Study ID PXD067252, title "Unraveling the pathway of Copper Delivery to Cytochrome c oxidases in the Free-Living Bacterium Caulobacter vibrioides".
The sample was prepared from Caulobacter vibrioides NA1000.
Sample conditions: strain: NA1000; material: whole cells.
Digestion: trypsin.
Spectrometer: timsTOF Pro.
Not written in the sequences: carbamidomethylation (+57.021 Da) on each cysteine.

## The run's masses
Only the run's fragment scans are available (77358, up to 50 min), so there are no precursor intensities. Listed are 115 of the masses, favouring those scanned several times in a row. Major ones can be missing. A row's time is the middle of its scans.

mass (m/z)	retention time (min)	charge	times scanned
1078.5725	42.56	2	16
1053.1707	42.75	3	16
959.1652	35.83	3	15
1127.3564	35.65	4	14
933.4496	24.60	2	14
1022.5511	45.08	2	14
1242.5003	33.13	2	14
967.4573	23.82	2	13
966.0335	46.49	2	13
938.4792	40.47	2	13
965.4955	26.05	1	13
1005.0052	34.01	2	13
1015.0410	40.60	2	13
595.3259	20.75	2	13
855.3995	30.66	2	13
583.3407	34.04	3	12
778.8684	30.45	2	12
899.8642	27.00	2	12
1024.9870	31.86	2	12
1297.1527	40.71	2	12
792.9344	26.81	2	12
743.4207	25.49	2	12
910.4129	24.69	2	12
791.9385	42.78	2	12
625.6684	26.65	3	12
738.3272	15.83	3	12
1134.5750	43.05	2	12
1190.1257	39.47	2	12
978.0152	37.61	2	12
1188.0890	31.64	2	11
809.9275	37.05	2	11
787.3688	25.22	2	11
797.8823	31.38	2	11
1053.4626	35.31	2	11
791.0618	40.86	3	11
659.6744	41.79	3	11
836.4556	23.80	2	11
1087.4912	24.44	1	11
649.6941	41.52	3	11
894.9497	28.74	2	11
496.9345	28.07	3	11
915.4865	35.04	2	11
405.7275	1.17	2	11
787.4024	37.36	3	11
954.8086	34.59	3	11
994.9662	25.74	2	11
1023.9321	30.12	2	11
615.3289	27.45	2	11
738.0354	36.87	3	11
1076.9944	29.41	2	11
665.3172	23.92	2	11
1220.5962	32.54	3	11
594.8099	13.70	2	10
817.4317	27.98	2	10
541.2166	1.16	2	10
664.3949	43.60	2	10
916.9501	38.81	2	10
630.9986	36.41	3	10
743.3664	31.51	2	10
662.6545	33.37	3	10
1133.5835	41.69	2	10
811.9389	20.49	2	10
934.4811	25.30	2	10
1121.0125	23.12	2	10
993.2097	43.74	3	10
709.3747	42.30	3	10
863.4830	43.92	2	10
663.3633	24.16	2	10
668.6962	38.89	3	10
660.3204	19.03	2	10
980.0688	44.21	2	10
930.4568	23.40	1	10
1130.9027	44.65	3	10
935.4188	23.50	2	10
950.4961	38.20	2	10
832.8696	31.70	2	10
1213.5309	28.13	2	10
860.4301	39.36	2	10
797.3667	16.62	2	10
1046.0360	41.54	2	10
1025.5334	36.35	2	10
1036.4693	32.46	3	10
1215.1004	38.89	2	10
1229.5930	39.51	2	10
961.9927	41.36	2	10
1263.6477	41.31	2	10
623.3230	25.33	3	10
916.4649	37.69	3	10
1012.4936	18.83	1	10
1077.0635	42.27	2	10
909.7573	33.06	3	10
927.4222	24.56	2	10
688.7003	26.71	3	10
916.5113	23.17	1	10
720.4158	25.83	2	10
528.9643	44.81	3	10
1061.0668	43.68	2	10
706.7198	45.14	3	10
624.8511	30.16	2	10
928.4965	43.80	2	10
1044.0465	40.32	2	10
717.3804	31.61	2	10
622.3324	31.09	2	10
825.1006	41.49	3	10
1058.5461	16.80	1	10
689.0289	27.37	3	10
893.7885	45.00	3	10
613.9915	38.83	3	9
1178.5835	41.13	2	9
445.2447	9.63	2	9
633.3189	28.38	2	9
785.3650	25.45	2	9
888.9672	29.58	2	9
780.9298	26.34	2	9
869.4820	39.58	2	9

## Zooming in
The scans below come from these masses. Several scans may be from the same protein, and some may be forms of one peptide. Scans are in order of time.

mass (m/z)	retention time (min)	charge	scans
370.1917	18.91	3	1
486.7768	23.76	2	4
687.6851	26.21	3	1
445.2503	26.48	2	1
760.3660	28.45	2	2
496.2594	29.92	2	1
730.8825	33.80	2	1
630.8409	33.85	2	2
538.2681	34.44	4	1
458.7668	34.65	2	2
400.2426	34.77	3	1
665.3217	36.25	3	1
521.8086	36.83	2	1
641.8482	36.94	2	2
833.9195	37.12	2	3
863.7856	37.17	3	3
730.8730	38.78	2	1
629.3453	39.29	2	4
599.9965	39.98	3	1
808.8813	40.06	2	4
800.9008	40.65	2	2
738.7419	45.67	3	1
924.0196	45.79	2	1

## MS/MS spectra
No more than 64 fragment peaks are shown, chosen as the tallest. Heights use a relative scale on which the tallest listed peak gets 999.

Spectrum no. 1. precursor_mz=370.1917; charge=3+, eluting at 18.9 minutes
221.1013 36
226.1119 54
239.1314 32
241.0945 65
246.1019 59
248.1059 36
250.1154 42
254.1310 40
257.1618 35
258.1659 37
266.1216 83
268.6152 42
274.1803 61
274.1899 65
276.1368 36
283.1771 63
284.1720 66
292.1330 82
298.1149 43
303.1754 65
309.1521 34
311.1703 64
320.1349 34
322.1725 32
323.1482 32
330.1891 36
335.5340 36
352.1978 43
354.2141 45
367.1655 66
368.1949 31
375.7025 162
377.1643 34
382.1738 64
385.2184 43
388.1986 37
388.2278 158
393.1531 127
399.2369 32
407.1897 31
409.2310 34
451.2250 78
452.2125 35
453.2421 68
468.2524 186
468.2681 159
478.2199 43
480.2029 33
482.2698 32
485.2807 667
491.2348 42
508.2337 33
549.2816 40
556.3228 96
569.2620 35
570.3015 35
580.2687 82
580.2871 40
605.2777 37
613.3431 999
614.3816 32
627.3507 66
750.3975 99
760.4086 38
Labelled peaks: 274.1899 = y2 +VR, 388.2278 = y3 +N, 485.2807 = y4 +P, 556.3228 = y5 +A, 613.3431 = y6 +G, 750.3975 = y7 +H, 375.7025 = y7^2, 257.1618 = y2-NH3, 468.2524 = y4-NH3, 478.2199 = b4-H2O, 266.1216 = HGA internal, 311.1703 = PNV internal
Top candidate: WATHGAPNVR [99%]
Source protein: Glutamine--fructose-6-phosphate aminotransferase [isomerizing] (glmS, Q9ABV2)

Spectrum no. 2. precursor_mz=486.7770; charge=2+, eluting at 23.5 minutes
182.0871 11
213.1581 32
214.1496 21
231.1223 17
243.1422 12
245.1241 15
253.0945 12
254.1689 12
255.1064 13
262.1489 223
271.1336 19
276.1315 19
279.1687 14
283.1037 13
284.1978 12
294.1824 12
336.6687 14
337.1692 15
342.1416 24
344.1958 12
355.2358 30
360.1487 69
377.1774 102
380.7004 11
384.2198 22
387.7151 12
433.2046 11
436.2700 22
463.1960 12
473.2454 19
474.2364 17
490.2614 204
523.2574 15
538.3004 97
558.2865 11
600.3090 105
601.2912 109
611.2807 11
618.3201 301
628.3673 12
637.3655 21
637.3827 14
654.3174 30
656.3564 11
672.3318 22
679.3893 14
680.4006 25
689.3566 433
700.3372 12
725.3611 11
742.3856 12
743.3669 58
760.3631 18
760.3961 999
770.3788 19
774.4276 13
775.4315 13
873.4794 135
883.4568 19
Labelled peaks: 262.1489 = y2 +SR, 377.1774 = y3 +D, 490.2614 = y4 +L, 618.3201 = y5 +Q, 689.3566 = y6 +A, 760.3961 = y7 +A, 380.7004 = y7^2, 873.4794 = y8 +I, 213.1581 = b2 +VI, 284.1978 = b3 +A, 355.2358 = b4 +A, 245.1241 = y2-NH3, 360.1487 = y3-NH3, 600.3090 = y5-H2O, 601.2912 = y5-NH3, 672.3318 = y6-NH3, 336.6687 = y6-NH3^2, 742.3856 = y7-H2O, 743.3669 = y7-NH3
Top candidate: VIAAQLDSR [99%]
Source protein: Molybdenum cofactor biosynthesis protein B (moaB, A0A0H3C3L0)

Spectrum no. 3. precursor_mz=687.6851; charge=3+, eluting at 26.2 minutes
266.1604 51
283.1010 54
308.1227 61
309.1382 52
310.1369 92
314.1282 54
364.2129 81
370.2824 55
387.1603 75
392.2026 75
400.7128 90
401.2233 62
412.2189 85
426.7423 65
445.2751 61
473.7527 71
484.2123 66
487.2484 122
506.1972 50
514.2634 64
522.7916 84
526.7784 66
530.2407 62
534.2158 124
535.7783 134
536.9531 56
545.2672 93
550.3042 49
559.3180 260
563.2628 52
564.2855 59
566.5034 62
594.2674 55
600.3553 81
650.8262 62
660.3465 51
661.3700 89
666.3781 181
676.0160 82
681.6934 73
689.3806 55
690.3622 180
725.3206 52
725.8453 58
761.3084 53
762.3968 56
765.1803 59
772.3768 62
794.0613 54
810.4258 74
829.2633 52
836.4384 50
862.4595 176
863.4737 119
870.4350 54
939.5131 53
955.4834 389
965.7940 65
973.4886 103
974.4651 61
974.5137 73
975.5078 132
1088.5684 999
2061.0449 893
Labelled peaks: 445.2751 = y4, 559.3180 = y6 +GG, 862.4595 = y9 +TTT, 266.1604 = b2 +HK, 666.3781 = b6, 973.4886 = b9 +YGS, 487.2484 = b9^2, 535.7783 = b10^2 +P, 955.4834 = b9-H2O, 2061.0449 = p, 308.1227 = YGS internal, 401.2233 = IGVM internal, 530.2407 = PETTT internal
Top candidate: HKIGVMYGSPETTTGGNALK [90%]
Source protein: Protein RecA (recA, B8H3I7)

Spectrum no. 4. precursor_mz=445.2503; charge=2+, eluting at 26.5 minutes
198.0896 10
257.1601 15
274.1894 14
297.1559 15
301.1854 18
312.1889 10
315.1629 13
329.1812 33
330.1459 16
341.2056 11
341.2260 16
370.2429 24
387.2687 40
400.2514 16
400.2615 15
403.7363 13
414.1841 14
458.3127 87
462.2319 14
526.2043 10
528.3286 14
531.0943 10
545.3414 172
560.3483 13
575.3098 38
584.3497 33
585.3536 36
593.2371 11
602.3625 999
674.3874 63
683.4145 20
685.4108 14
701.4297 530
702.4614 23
Labelled peaks: 274.1894 = y2 +VR, 387.2687 = y3 +I, 458.3127 = y4 +A, 545.3414 = y5 +S, 602.3625 = y6 +G, 701.4297 = y7 +V, 257.1601 = y2-NH3, 370.2429 = y3-NH3, 584.3497 = y6-H2O, 683.4145 = y7-H2O, 414.1841 = b5-H2O, 329.1812 = GSAI internal
Top candidate: GMVGSAIVR [99%]
Source protein: GDP-L-fucose synthase (fcl, A0A0H3C5H3)

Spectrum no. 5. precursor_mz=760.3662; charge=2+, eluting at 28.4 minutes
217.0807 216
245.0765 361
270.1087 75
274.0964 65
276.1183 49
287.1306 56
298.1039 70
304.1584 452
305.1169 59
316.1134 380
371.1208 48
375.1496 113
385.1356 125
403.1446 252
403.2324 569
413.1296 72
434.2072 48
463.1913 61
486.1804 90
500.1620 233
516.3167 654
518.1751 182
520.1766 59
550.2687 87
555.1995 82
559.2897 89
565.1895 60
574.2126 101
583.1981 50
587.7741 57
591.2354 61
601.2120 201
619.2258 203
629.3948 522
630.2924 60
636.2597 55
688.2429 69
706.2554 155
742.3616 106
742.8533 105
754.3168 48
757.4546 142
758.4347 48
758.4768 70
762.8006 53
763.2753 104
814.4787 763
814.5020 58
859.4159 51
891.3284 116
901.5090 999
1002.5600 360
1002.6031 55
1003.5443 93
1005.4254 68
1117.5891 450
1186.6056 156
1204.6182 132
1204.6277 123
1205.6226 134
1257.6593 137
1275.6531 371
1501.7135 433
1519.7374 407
Labelled peaks: 304.1584 = y2 +ER, 403.2324 = y3 +V, 516.3167 = y4 +L, 629.3948 = y5 +I, 757.4546 = y6 +Q, 814.4787 = y7 +G, 901.5090 = y8 +S, 1002.5600 = y9 +T, 1117.5891 = y10 +D, 559.2897 = y10^2, 1204.6182 = y11 +S, 1275.6531 = y12 +A, 245.0765 = b2 +DE, 316.1134 = b3 +A, 403.1446 = b4 +S, 518.1751 = b5 +D, 619.2258 = b6 +T, 706.2554 = b7 +S, 763.2753 = b8 +G, 891.3284 = b9 +Q, 287.1306 = y2-NH3, 1186.6056 = y11-H2O, 1257.6593 = y12-H2O, 298.1039 = b3-H2O, 385.1356 = b4-H2O, 500.1620 = b5-H2O, 601.2120 = b6-H2O, 688.2429 = b7-H2O, 217.0807 = a2, 375.1496 = a4, 1205.6226 = y11+i
Top candidate: DEASDTSGQILVER [99%]
Source protein: Molybdenum cofactor biosynthesis protein B (moaB, A0A0H3C3L0)

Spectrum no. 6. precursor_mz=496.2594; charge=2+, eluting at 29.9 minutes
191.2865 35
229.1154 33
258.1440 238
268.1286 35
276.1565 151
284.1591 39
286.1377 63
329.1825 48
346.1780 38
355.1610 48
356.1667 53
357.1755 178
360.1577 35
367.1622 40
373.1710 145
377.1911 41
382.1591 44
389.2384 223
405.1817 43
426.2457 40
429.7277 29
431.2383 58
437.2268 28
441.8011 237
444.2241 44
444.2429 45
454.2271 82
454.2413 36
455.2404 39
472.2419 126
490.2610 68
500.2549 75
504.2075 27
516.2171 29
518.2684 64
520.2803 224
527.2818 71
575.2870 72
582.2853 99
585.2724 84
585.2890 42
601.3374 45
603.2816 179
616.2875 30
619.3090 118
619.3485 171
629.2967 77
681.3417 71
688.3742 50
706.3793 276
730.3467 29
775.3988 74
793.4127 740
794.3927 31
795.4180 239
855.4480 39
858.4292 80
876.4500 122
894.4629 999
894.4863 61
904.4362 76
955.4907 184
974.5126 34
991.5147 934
Labelled peaks: 276.1565 = y2 +EK, 389.2384 = y3 +L, 520.2803 = y4 +M, 619.3485 = y5 +V, 706.3793 = y6 +S, 793.4127 = y7 +S, 894.4629 = y8 +T, 286.1377 = b3 +PTS, 373.1710 = b4 +S, 472.2419 = b5 +V, 603.2816 = b6 +M, 601.3374 = y5-H2O, 688.3742 = y6-H2O, 775.3988 = y7-H2O, 876.4500 = y8-H2O, 268.1286 = b3-H2O, 355.1610 = b4-H2O, 454.2271 = b5-H2O, 585.2724 = b6-H2O, 258.1440 = a3, 444.2429 = a5, 575.2870 = a6, 991.5147 = p, 405.1817 = SSVM internal
Top candidate: PTSSVMLEK [99%]
Source protein: Glutamine--fructose-6-phosphate aminotransferase [isomerizing] (glmS, Q9ABV2)

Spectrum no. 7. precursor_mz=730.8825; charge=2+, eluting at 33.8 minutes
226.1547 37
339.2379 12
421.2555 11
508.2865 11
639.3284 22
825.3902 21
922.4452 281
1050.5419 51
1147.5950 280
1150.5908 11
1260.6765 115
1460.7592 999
Labelled peaks: 421.2555 = y3 +FVR, 508.2865 = y4 +S, 639.3284 = y5 +M, 825.3902 = y7 +GE, 922.4452 = y8 +P, 1050.5419 = y9 +K, 1147.5950 = y10 +P, 1260.6765 = y11 +L, 1460.7592 = p, 226.1547 = PK internal, 339.2379 = LPK internal
Top candidate: AELPKPGEMSFVR [99%]
Source protein: UTP--glucose-1-phosphate uridylyltransferase (CCNA_03752, A0A0H3CCD6)

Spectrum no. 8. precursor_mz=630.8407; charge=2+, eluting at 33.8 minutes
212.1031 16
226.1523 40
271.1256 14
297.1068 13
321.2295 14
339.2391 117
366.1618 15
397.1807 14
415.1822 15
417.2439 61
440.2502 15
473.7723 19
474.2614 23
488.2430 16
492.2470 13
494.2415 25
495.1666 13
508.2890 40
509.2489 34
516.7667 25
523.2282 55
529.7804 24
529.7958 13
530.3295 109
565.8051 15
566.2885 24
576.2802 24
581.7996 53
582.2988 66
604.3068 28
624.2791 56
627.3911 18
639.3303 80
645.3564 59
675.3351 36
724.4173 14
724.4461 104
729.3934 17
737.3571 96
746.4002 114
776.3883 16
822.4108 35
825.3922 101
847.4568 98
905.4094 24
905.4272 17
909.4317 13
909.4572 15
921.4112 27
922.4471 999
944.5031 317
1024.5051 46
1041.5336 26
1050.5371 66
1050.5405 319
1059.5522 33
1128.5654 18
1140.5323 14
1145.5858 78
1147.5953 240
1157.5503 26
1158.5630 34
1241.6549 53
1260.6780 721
Against scan 7, the neutral mass is about 200.08 Da lighter. Recurring here: scan 7's y4, y5, y7, y8, y9 and y10.
Labelled peaks: 508.2890 = y4, 639.3303 = y5 +M, 825.3922 = y7 +GE, 922.4471 = y8 +P, 1050.5405 = y9 +K, 1147.5953 = y10 +P, 339.2391 = b3 +LPK, 905.4272 = y8-NH3, 516.7667 = y9-H2O^2, 321.2295 = b3-H2O, 1260.6780 = p
Top candidate: LPKPGEMSFVR [99%]
Source protein: UTP--glucose-1-phosphate uridylyltransferase (CCNA_03752, A0A0H3CCD6)

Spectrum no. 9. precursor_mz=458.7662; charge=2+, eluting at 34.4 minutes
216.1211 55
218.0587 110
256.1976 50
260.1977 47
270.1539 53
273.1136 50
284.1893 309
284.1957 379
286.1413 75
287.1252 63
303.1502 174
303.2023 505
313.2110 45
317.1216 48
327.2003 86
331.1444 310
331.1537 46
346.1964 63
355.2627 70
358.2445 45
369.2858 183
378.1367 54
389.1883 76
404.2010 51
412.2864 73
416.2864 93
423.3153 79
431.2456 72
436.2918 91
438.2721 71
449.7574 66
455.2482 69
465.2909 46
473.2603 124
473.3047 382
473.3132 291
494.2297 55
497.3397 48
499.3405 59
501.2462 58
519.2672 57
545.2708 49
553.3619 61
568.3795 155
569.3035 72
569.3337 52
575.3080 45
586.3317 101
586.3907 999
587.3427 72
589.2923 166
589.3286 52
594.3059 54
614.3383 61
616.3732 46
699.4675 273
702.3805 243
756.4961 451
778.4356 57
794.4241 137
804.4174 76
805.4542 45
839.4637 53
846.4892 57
Labelled peaks: 303.2023 = y3 +VGK, 416.2864 = y4 +I, 473.3047 = y5 +G, 586.3907 = y6 +I, 699.4675 = y7 +I, 756.4961 = y8 +G, 218.0587 = b2 +CG, 331.1444 = b3 +I, 501.2462 = b5 +IG, 614.3383 = b6 +I, 303.1502 = a3, 449.7574 = p-H2O^2, 284.1957 = GII internal, 327.2003 = GIVG internal
Top candidate: CGIIGIVGK [99%]
Source protein: Glutamine--fructose-6-phosphate aminotransferase [isomerizing] (glmS, Q9ABV2)

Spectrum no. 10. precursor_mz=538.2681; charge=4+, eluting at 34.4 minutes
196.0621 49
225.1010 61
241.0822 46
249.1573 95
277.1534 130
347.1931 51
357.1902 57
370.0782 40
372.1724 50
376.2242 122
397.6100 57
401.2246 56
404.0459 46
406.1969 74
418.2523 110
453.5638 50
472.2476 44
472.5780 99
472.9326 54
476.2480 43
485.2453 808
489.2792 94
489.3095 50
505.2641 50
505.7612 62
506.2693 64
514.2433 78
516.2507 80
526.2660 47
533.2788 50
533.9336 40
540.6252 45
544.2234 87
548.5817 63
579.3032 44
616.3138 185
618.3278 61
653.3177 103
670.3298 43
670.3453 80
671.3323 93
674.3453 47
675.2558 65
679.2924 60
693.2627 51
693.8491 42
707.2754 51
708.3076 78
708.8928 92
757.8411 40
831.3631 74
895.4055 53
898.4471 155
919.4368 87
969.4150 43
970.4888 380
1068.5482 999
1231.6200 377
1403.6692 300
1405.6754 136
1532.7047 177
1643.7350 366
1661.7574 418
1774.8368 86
Labelled peaks: 418.2523 = y3 +SRR, 533.2788 = y4 +D, 670.3453 = y5 +H, 898.4471 = y7 +LD, 485.2453 = y8^2 +A, 1068.5482 = y9 +V, 1231.6200 = y10 +Y, 616.3138 = y10^2, 1403.6692 = y12 +GD, 1532.7047 = y13 +E, 1661.7574 = y14 +E, 1774.8368 = y15 +L, 376.2242 = b3 +VIY, 489.3095 = b4 +L, 919.4368 = b8, 401.2246 = y3-NH3, 516.2507 = y4-NH3, 653.3177 = y5-NH3, 476.2480 = y8-H2O^2, 526.2660 = y9-NH3^2, 757.8411 = y13-H2O^2, 1643.7350 = y14-H2O, 277.1534 = IY internal, 406.1969 = YLE internal
Top candidate: VIYLEEGDYVALDHDSRR [99%]
Source protein: Glutamine--fructose-6-phosphate aminotransferase [isomerizing] (glmS, Q9ABV2)

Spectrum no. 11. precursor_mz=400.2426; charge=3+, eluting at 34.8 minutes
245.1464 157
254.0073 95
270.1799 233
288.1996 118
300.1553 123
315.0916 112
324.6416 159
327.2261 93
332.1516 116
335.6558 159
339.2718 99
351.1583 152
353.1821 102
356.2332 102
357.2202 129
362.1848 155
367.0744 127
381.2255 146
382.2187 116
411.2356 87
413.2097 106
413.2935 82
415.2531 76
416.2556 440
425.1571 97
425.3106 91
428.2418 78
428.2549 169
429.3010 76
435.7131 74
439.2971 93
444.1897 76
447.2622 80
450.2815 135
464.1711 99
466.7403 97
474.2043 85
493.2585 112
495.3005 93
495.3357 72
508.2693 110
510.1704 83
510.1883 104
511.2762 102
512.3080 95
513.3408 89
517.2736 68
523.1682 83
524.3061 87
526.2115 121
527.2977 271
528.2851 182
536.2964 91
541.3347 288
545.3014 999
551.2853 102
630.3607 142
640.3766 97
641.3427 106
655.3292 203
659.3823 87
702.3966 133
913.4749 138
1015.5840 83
Labelled peaks: 288.1996 = y2 +LR, 416.2556 = y3 +Q, 545.3014 = y4 +E, 428.2549 = b4, 541.3347 = b5 +I, 527.2977 = y4-H2O, 528.2851 = y4-NH3, 640.3766 = y5-H2O, 524.3061 = b5-NH3, 447.2622 = b8-H2O^2, 513.3408 = a5
Top candidate: GKIEILEQLR [98%]
Source protein: UTP--glucose-1-phosphate uridylyltransferase (CCNA_03752, A0A0H3CCD6)

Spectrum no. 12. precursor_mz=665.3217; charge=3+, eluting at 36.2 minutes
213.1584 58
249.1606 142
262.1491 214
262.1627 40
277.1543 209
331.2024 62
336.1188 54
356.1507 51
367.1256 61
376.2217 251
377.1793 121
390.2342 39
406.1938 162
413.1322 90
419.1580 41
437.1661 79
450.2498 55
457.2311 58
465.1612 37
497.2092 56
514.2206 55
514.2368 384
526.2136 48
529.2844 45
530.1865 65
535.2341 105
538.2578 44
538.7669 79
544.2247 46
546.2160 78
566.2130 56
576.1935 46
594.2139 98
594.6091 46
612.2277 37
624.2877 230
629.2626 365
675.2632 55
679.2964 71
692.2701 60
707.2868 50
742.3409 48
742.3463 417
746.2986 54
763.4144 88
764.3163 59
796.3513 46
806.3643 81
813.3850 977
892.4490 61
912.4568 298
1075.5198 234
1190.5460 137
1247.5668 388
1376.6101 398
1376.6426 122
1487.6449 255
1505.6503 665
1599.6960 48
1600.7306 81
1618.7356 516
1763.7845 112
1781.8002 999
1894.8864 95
Compared with scan 10, the neutral mass is about 156.10 Da lighter. The peaks in common include scan 10's b3. Moved by the same mass: that scan's y3 to 262.1491 (y2 here), y4 to 377.1793 (y3 here), y5 to 514.2368 (y4 here), y7 to 742.3463 (y6 here), y9 to 912.4568 (y8 here).
Labelled peaks: 262.1491 = y2 +SR, 377.1793 = y3 +D, 514.2368 = y4 +H, 629.2626 = y5 +D, 742.3463 = y6 +L, 813.3850 = y7 +A, 912.4568 = y8 +V, 1075.5198 = y9 +Y, 538.2578 = y9^2, 1190.5460 = y10 +D, 1247.5668 = y11 +G, 624.2877 = y11^2, 1376.6101 = y12 +E, 1505.6503 = y13 +E, 1618.7356 = y14 +L, 1781.8002 = y15 +Y, 594.6091 = y15^3, 1894.8864 = y16 +I, 213.1584 = b2 +VI, 376.2217 = b3 +Y, 497.2092 = y4-NH3, 796.3513 = y7-NH3, 1487.6449 = y13-H2O, 1600.7306 = y14-H2O, 1763.7845 = y15-H2O, 249.1606 = IY-CO internal, 277.1543 = IY internal, 336.1188 = GDY internal, 465.1612 = EGDY internal
Top candidate: VIYLEEGDYVALDHDSR [99%]
Source protein: Glutamine--fructose-6-phosphate aminotransferase [isomerizing] (glmS, Q9ABV2)

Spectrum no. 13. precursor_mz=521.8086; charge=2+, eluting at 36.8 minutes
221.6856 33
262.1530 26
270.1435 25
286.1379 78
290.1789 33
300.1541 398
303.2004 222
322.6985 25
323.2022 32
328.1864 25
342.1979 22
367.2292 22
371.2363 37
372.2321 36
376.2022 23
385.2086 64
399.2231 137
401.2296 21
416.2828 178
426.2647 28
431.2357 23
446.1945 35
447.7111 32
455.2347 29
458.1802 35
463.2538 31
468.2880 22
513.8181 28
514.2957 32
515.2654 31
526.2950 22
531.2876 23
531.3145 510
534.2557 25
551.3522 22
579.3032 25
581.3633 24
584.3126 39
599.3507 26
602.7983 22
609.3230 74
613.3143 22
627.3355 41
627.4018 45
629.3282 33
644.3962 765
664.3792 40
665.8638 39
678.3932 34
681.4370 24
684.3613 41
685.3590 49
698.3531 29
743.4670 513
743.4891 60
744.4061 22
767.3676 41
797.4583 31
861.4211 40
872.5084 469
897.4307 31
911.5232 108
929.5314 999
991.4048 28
Labelled peaks: 303.2004 = y3 +GVK, 416.2828 = y4 +L, 531.3145 = y5 +D, 644.3962 = y6 +I, 322.6985 = y6^2, 743.4670 = y7 +V, 372.2321 = y7^2, 872.5084 = y8 +E, 929.5314 = y9 +G, 300.1541 = b3 +LGE, 399.2231 = b4 +V, 627.3355 = b6 +ID, 514.2957 = y5-NH3, 911.5232 = y9-H2O, 609.3230 = b6-H2O, 286.1379 = GEV internal, 328.1864 = VID internal, 385.2086 = DLGV internal
Top candidate: LGEVIDLGVK [99%]
Source protein: Protein RecA (recA, B8H3I7)

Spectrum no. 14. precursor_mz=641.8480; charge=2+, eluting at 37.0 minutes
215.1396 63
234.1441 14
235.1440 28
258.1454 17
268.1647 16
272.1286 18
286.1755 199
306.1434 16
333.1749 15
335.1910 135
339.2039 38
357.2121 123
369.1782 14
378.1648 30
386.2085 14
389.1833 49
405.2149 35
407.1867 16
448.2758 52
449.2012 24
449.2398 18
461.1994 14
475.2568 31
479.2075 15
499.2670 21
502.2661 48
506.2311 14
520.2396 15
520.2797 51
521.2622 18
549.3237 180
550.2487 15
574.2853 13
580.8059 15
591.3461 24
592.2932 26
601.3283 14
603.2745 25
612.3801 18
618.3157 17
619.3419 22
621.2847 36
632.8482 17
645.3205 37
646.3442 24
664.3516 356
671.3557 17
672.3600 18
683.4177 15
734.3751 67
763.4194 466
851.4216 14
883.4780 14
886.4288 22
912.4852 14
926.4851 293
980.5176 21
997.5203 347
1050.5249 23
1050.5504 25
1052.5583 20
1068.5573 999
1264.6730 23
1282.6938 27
Labelled peaks: 234.1441 = y2 +SK, 335.1910 = y3 +T, 448.2758 = y4 +L, 549.3237 = y5 +T, 664.3516 = y6 +D, 763.4194 = y7 +V, 926.4851 = y8 +Y, 997.5203 = y9 +A, 499.2670 = y9^2, 1068.5573 = y10 +A, 215.1396 = b2 +TI, 286.1755 = b3 +A, 357.2121 = b4 +A, 520.2797 = b5 +Y, 619.3419 = b6 +V, 734.3751 = b7 +D, 646.3442 = y6-H2O, 1050.5504 = y10-H2O, 268.1647 = b3-H2O, 339.2039 = b4-H2O, 502.2661 = b5-H2O, 601.3283 = b6-H2O, 591.3461 = a6, 632.8482 = p-H2O^2, 1282.6938 = p, 306.1434 = AAY internal, 378.1648 = YVD internal, 405.2149 = AAYV internal, 449.2012 = AYVD internal
Top candidate: TIAAYVDTLTSK [99%]
Source protein: Glutamine--fructose-6-phosphate aminotransferase [isomerizing] (glmS, Q9ABV2)

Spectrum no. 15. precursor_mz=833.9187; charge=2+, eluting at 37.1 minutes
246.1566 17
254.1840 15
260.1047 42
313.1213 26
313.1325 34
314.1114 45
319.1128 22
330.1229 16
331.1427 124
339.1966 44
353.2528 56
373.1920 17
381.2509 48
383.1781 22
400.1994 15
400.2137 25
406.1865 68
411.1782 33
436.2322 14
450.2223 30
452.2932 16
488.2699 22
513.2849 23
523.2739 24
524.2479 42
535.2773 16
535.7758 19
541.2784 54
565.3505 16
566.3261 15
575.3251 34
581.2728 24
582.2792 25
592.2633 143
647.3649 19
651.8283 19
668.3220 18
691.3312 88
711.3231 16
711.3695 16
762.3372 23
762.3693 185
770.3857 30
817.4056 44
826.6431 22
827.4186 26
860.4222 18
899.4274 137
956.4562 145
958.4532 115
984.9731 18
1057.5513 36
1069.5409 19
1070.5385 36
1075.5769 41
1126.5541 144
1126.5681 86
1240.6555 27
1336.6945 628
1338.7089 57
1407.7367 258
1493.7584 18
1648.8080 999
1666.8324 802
Labelled peaks: 246.1566 = y2 +AR, 406.1865 = y3 +C, 592.2633 = y4 +W, 691.3312 = y5 +V, 762.3693 = y6 +A, 899.4274 = y7 +H, 450.2223 = y7^2, 956.4562 = y8 +G, 1069.5409 = y9 +L, 535.2773 = y9^2, 1126.5541 = y10 +G, 1336.6945 = y12 +PL, 1407.7367 = y13 +A, 260.1047 = b2 +QM, 331.1427 = b3 +A, 541.2784 = b5 +PL, 1075.5769 = b11, 313.1325 = b3-H2O, 314.1114 = b3-NH3, 523.2739 = b5-H2O, 524.2479 = b5-NH3, 581.2728 = b6-NH3, 1057.5513 = b11-H2O, 513.2849 = a5, 1666.8324 = p, 381.2509 = PLGL internal, 535.7758 = y9^2+i
Top candidate: QMAPLGLGHAVWCAR [99%]
Source protein: UTP--glucose-1-phosphate uridylyltransferase (CCNA_03752, A0A0H3CCD6)

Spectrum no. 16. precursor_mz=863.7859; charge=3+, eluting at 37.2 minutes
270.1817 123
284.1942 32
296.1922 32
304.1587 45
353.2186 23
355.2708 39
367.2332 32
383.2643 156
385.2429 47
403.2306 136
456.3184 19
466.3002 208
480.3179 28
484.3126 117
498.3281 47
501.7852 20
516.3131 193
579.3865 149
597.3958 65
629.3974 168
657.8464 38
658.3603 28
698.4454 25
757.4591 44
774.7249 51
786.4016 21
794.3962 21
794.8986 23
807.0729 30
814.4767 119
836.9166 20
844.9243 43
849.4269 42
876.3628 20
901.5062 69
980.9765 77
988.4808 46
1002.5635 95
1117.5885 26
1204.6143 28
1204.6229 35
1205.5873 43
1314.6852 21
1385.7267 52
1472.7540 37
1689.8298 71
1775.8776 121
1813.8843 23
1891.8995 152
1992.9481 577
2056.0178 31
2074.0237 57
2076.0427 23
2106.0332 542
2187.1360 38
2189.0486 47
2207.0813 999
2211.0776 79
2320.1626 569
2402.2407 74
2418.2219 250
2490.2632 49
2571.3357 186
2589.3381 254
Compared with scan 5, the neutral mass is about 1069.62 Da heavier. Shared peaks include that scan's y4, y5, y6, y7, y8, y9, y10 and y11. Shifted by that mass: scan 5's b2 to 1314.6852 (b12 here), b3 to 1385.7267 (b13 here), b4 to 1472.7540 (b14 here), b7 to 1775.8776 (b17 here).
Labelled peaks: 304.1587 = y2 +ER, 403.2306 = y3 +V, 516.3131 = y4 +L, 629.3974 = y5 +I, 757.4591 = y6 +Q, 814.4767 = y7 +G, 901.5062 = y8 +S, 1002.5635 = y9 +T, 501.7852 = y9^2, 1117.5885 = y10 +D, 1204.6143 = y11 +S, 1891.8995 = y17, 1992.9481 = y18 +T, 2106.0332 = y19 +I, 2207.0813 = y20 +T, 2320.1626 = y21 +L, 2490.2632 = y23 +AV, 270.1817 = b3 +VAV, 383.2643 = b4 +L, 484.3126 = b5 +T, 597.3958 = b6 +I, 698.4454 = b7 +T, 1314.6852 = b12, 657.8464 = b12^2, 1385.7267 = b13 +A, 1472.7540 = b14 +S, 794.3962 = b15^2 +D, 844.9243 = b16^2 +T, 1775.8776 = b17 +S, 980.9765 = b19^2 +GQ, 2074.0237 = b20 +I, 2187.1360 = b21 +L, 2189.0486 = y20-H2O, 466.3002 = b5-H2O, 579.3865 = b6-H2O, 2056.0178 = b20-H2O, 355.2708 = a4, 456.3184 = a5, 2589.3381 = p, 284.1942 = AVL internal, 385.2429 = AVLT internal, 794.8986 = b15^2+i
Top candidate: VAVLTITDTRDEASDTSGQILVER [99%]
Source protein: Molybdenum cofactor biosynthesis protein B (moaB, A0A0H3C3L0)

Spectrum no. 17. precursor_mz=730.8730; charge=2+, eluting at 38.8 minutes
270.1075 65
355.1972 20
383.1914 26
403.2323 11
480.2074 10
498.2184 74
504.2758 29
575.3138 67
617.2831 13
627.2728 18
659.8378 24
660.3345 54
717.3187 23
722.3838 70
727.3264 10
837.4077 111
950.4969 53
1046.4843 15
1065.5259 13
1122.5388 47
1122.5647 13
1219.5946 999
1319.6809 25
Labelled peaks: 403.2323 = y3 +LDR, 504.2758 = y4 +T, 575.3138 = y5 +A, 722.3838 = y6 +F, 837.4077 = y7 +D, 950.4969 = y8 +I, 1065.5259 = y9 +D, 1122.5388 = y10 +G, 1219.5946 = y11 +P, 659.8378 = y12^2 +V, 270.1075 = PGD internal, 383.1914 = PGDI internal, 498.2184 = PGDID internal
Top candidate: AAVPGDIDFATLDR [99%]
Source protein: Glutamine--fructose-6-phosphate aminotransferase [isomerizing] (glmS, Q9ABV2)

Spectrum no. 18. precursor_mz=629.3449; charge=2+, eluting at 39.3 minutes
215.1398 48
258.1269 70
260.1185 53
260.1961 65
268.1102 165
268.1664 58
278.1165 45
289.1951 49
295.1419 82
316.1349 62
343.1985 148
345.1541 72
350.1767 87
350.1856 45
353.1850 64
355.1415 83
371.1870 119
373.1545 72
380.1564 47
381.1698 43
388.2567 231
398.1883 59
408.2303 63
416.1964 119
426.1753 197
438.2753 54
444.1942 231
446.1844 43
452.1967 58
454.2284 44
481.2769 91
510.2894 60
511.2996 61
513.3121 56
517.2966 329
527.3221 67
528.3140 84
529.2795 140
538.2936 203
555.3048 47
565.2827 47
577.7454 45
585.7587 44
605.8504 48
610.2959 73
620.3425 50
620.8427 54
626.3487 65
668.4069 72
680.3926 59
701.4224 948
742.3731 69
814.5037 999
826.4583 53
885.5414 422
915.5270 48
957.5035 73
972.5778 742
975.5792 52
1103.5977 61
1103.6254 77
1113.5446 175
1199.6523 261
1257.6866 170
Labelled peaks: 260.1961 = y2 +LK, 388.2567 = y4 +GA, 517.2966 = y5 +E, 701.4224 = y7 +AL, 814.5037 = y8 +L, 885.5414 = y9 +A, 972.5778 = y10 +S, 1103.6254 = y11 +M, 373.1545 = b4, 444.1942 = b5 +A, 268.1102 = b3-H2O, 355.1415 = b4-H2O, 426.1753 = b5-H2O, 610.2959 = b7-H2O, 258.1269 = a3, 416.1964 = a5, 620.3425 = p-H2O^2, 620.8427 = p-NH3^2, 1257.6866 = p, 316.1349 = PMS internal, 343.1985 = SALA internal
Top candidate: GPMSALALEGALK [99%]
Source protein: Glutamine--fructose-6-phosphate aminotransferase [isomerizing] (glmS, Q9ABV2)

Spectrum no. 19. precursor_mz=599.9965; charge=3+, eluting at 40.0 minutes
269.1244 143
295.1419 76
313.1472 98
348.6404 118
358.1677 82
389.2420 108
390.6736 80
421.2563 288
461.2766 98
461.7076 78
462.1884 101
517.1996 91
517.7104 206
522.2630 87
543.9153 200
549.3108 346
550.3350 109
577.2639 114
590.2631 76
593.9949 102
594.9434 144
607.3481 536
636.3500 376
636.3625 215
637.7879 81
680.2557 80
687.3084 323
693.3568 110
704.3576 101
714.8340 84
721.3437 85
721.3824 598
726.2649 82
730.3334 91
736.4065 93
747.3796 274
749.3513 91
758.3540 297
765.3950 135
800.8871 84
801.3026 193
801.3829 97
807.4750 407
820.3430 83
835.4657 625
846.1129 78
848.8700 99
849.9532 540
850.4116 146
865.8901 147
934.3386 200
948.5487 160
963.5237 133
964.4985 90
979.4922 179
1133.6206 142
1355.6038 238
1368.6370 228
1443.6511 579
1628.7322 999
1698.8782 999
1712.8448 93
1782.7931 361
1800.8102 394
Labelled peaks: 389.2420 = y3 +ELK, 607.3481 = y5 +FA, 721.3824 = y6 +N, 963.5237 = y8 +IE, 1133.6206 = y10 +GI, 693.3568 = y12^2 +HN(deam), 1698.8782 = y15 +TLV, 849.9532 = y15^2, 550.3350 = b5, 835.4657 = b8 +N(deam)GI, 948.5487 = b9 +I, 704.3576 = y6-NH3, 807.4750 = a8, 593.9949 = p-H2O^3
Top candidate: VTLVHN(deam)GIIENFAELK [98%]
Source protein: Glutamine--fructose-6-phosphate aminotransferase [isomerizing] (glmS, Q9ABV2)

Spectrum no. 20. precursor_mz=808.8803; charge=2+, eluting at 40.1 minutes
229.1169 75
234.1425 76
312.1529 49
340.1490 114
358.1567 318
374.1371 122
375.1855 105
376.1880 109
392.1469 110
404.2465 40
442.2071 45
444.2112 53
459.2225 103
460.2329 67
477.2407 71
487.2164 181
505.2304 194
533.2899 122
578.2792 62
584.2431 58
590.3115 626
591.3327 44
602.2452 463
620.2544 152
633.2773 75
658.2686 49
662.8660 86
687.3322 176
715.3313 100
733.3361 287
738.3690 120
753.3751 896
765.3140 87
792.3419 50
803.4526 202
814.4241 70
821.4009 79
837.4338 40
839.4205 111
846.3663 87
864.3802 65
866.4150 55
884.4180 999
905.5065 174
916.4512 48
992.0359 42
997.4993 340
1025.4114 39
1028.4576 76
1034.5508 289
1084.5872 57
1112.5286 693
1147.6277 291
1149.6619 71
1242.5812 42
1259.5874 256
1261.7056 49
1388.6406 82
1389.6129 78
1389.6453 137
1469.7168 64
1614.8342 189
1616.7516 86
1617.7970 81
Labelled peaks: 234.1425 = y2 +SK, 404.2465 = y4 +GI, 533.2899 = y5 +E, 590.3115 = y6 +G, 753.3751 = y7 +Y, 884.4180 = y8 +M, 997.4993 = y9 +I, 1112.5286 = y10 +D, 1259.5874 = y11 +F, 1388.6406 = y12 +E, 229.1169 = b2 +EV, 358.1567 = b3 +E, 505.2304 = b4 +F, 620.2544 = b5 +D, 733.3361 = b6 +I, 864.3802 = b7 +M, 866.4150 = y8-H2O, 1242.5812 = y11-NH3, 1469.7168 = y13-H2O, 340.1490 = b3-H2O, 487.2164 = b4-H2O, 602.2452 = b5-H2O, 715.3313 = b6-H2O, 846.3663 = b7-H2O, 1616.7516 = p, 376.1880 = VEF internal, 392.1469 = EFD internal, 1389.6453 = y12+i
Top candidate: EVEFDIMYGEGISK [99%]
Source protein: Protein RecA (recA, B8H3I7)

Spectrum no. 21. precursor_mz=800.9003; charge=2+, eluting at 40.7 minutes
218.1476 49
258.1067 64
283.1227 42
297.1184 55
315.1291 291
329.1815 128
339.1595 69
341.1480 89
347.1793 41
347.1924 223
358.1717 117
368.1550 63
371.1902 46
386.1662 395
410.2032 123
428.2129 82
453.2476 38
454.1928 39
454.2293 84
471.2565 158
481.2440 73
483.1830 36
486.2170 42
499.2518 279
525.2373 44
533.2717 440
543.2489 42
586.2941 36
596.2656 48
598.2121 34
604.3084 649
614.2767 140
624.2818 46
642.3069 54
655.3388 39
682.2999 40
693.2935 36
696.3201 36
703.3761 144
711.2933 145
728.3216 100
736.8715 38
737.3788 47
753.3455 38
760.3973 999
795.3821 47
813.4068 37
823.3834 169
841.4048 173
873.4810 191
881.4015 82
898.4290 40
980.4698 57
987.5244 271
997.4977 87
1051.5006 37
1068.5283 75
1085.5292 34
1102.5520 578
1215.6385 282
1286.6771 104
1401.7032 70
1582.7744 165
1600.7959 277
Labelled peaks: 218.1476 = y2 +AK, 347.1924 = y3 +E, 533.2717 = y4 +W, 604.3084 = y5 +A, 703.3761 = y6 +V, 760.3973 = y7 +G, 873.4810 = y8 +L, 987.5244 = y9 +N, 1102.5520 = y10 +D, 1215.6385 = y11 +L, 1286.6771 = y12 +A, 1401.7032 = y13 +D, 736.8715 = y14^2 +A, 315.1291 = b4, 386.1662 = b5 +A, 499.2518 = b6 +L, 614.2767 = b7 +D, 728.3216 = b8 +N, 841.4048 = b9 +L, 898.4290 = b10 +G, 997.4977 = b11 +V, 1068.5283 = b12 +A, 329.1815 = y3-H2O, 586.2941 = y5-H2O, 1085.5292 = y10-NH3, 297.1184 = b4-H2O, 368.1550 = b5-H2O, 481.2440 = b6-H2O, 596.2656 = b7-H2O, 711.2933 = b8-NH3, 881.4015 = b10-NH3, 980.4698 = b11-NH3, 1051.5006 = b12-NH3, 358.1717 = a5, 471.2565 = a6, 813.4068 = a9, 1600.7959 = p, 258.1067 = AAD internal, 371.1902 = ADAL internal, 737.3788 = y14^2+i
Top candidate: GAADALDNLGVAWEAK [99%]
Source protein: N5-carboxyaminoimidazole ribonucleotide mutase (purE, A0A0H3CC72)

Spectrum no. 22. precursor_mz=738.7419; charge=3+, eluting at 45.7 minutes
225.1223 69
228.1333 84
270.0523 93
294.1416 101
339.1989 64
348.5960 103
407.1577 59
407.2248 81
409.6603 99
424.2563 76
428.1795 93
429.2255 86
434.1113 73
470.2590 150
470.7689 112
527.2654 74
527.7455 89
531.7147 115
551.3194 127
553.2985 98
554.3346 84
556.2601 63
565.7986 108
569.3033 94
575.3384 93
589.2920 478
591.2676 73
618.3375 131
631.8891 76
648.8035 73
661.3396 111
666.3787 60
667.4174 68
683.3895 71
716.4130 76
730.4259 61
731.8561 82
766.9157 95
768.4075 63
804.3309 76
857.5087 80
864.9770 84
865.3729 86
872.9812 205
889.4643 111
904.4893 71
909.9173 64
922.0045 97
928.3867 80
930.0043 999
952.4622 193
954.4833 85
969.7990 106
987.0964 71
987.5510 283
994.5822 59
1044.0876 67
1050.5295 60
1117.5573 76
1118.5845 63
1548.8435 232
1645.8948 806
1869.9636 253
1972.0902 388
Labelled peaks: 589.2920 = y5, 952.4622 = y8 +SYI, 716.4130 = y12^2, 1645.8948 = y14 +VD, 872.9812 = y15^2 +V, 930.0043 = y16^2 +N, 1972.0902 = y17 +L, 470.2590 = b4, 575.3384 = b10^2, 631.8891 = b11^2 +L, 225.1223 = b2-H2O, 551.3194 = b5-H2O, 666.3787 = b12-H2O^2, 228.1333 = LN internal
Top candidate: ELLNVVDRPILSYIVEEGR [90%]
Source protein: UTP--glucose-1-phosphate uridylyltransferase (CCNA_03752, A0A0H3CCD6)

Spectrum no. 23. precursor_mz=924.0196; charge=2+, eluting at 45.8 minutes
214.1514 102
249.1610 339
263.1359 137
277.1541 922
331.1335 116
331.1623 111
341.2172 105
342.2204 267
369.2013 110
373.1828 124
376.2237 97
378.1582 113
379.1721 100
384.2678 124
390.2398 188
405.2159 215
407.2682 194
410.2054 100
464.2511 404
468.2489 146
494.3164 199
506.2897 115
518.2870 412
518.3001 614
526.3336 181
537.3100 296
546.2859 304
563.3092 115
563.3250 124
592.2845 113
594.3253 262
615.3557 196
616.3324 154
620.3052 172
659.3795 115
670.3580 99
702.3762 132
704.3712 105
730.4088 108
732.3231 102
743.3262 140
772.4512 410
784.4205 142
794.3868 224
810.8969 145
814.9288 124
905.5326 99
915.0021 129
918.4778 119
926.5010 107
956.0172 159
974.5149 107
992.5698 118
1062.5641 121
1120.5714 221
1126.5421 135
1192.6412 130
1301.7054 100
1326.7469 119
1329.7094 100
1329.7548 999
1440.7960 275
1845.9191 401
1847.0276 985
Labelled peaks: 546.2859 = y5, 659.3795 = y6 +L, 772.4512 = y7 +L, 1329.7548 = y12, 277.1541 = b2 +YI, 390.2398 = b3 +L, 518.3001 = b4 +Q, 615.3557 = b5 +P, 1440.7960 = y13-NH3, 249.1610 = a2, 915.0021 = p-H2O^2, 1847.0276 = p, 468.2489 = LQPE internal
Top candidate: YILQPEIFALLAAQEK [90%]
Source protein: UTP--glucose-1-phosphate uridylyltransferase (CCNA_03752, A0A0H3CCD6)

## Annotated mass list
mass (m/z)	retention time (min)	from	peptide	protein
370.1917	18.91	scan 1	WATHGAPNVR	glmS
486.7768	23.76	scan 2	VIAAQLDSR	moaB
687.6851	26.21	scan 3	HKIGVMYGSPETTTGGNALK	recA
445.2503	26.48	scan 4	GMVGSAIVR	fcl
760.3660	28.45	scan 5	DEASDTSGQILVER	moaB
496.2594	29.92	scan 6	PTSSVMLEK	glmS
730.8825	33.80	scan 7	AELPKPGEMSFVR	UTP--glucose-1-phosphate uridylyltransferase (A0A0H3CCD6)
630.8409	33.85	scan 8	LPKPGEMSFVR	UTP--glucose-1-phosphate uridylyltransferase (A0A0H3CCD6)
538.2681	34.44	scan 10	VIYLEEGDYVALDHDSRR	glmS
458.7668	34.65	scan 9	CGIIGIVGK	glmS
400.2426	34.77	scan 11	GKIEILEQLR	UTP--glucose-1-phosphate uridylyltransferase (A0A0H3CCD6)
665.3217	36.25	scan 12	VIYLEEGDYVALDHDSR	glmS
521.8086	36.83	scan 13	LGEVIDLGVK	recA
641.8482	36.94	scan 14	TIAAYVDTLTSK	glmS
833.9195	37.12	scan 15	QMAPLGLGHAVWCAR	UTP--glucose-1-phosphate uridylyltransferase (A0A0H3CCD6)
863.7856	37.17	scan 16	VAVLTITDTRDEASDTSGQILVER	moaB
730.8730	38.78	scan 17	AAVPGDIDFATLDR	glmS
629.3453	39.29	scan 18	GPMSALALEGALK	glmS
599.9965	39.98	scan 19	VTLVHN(deam)GIIENFAELK	glmS
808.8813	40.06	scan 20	EVEFDIMYGEGISK	recA
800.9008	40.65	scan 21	GAADALDNLGVAWEAK	purE
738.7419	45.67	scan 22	ELLNVVDRPILSYIVEEGR	UTP--glucose-1-phosphate uridylyltransferase (A0A0H3CCD6)
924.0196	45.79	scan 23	YILQPEIFALLAAQEK	UTP--glucose-1-phosphate uridylyltransferase (A0A0H3CCD6)

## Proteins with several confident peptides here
- Scans 1, 6, 9, 10, 12, 14, 17, 18 and 19: 9 peptides of Glutamine--fructose-6-phosphate aminotransferase [isomerizing] (glmS, Q9ABV2). These scans cover residues 2-10, 74-83, 93-108, 203-220, 237-245, 266-291 and 470-482 of its 606 residues.
- Scans 2, 5 and 16: 3 peptides of Molybdenum cofactor biosynthesis protein B (moaB, A0A0H3C3L0). These scans cover residues 22-45 and 159-167 of its 183 residues.
- Scans 3, 13 and 20: 3 peptides of Protein RecA (recA, B8H3I7). These scans cover residues 208-227 and 268-291 of its 356 residues.
- Scans 7, 8, 11, 15, 22 and 23: 6 peptides of UTP--glucose-1-phosphate uridylyltransferase (CCNA_03752, A0A0H3CCD6). These scans cover residues 35-53, 89-126 and 216-231 of its 298 residues.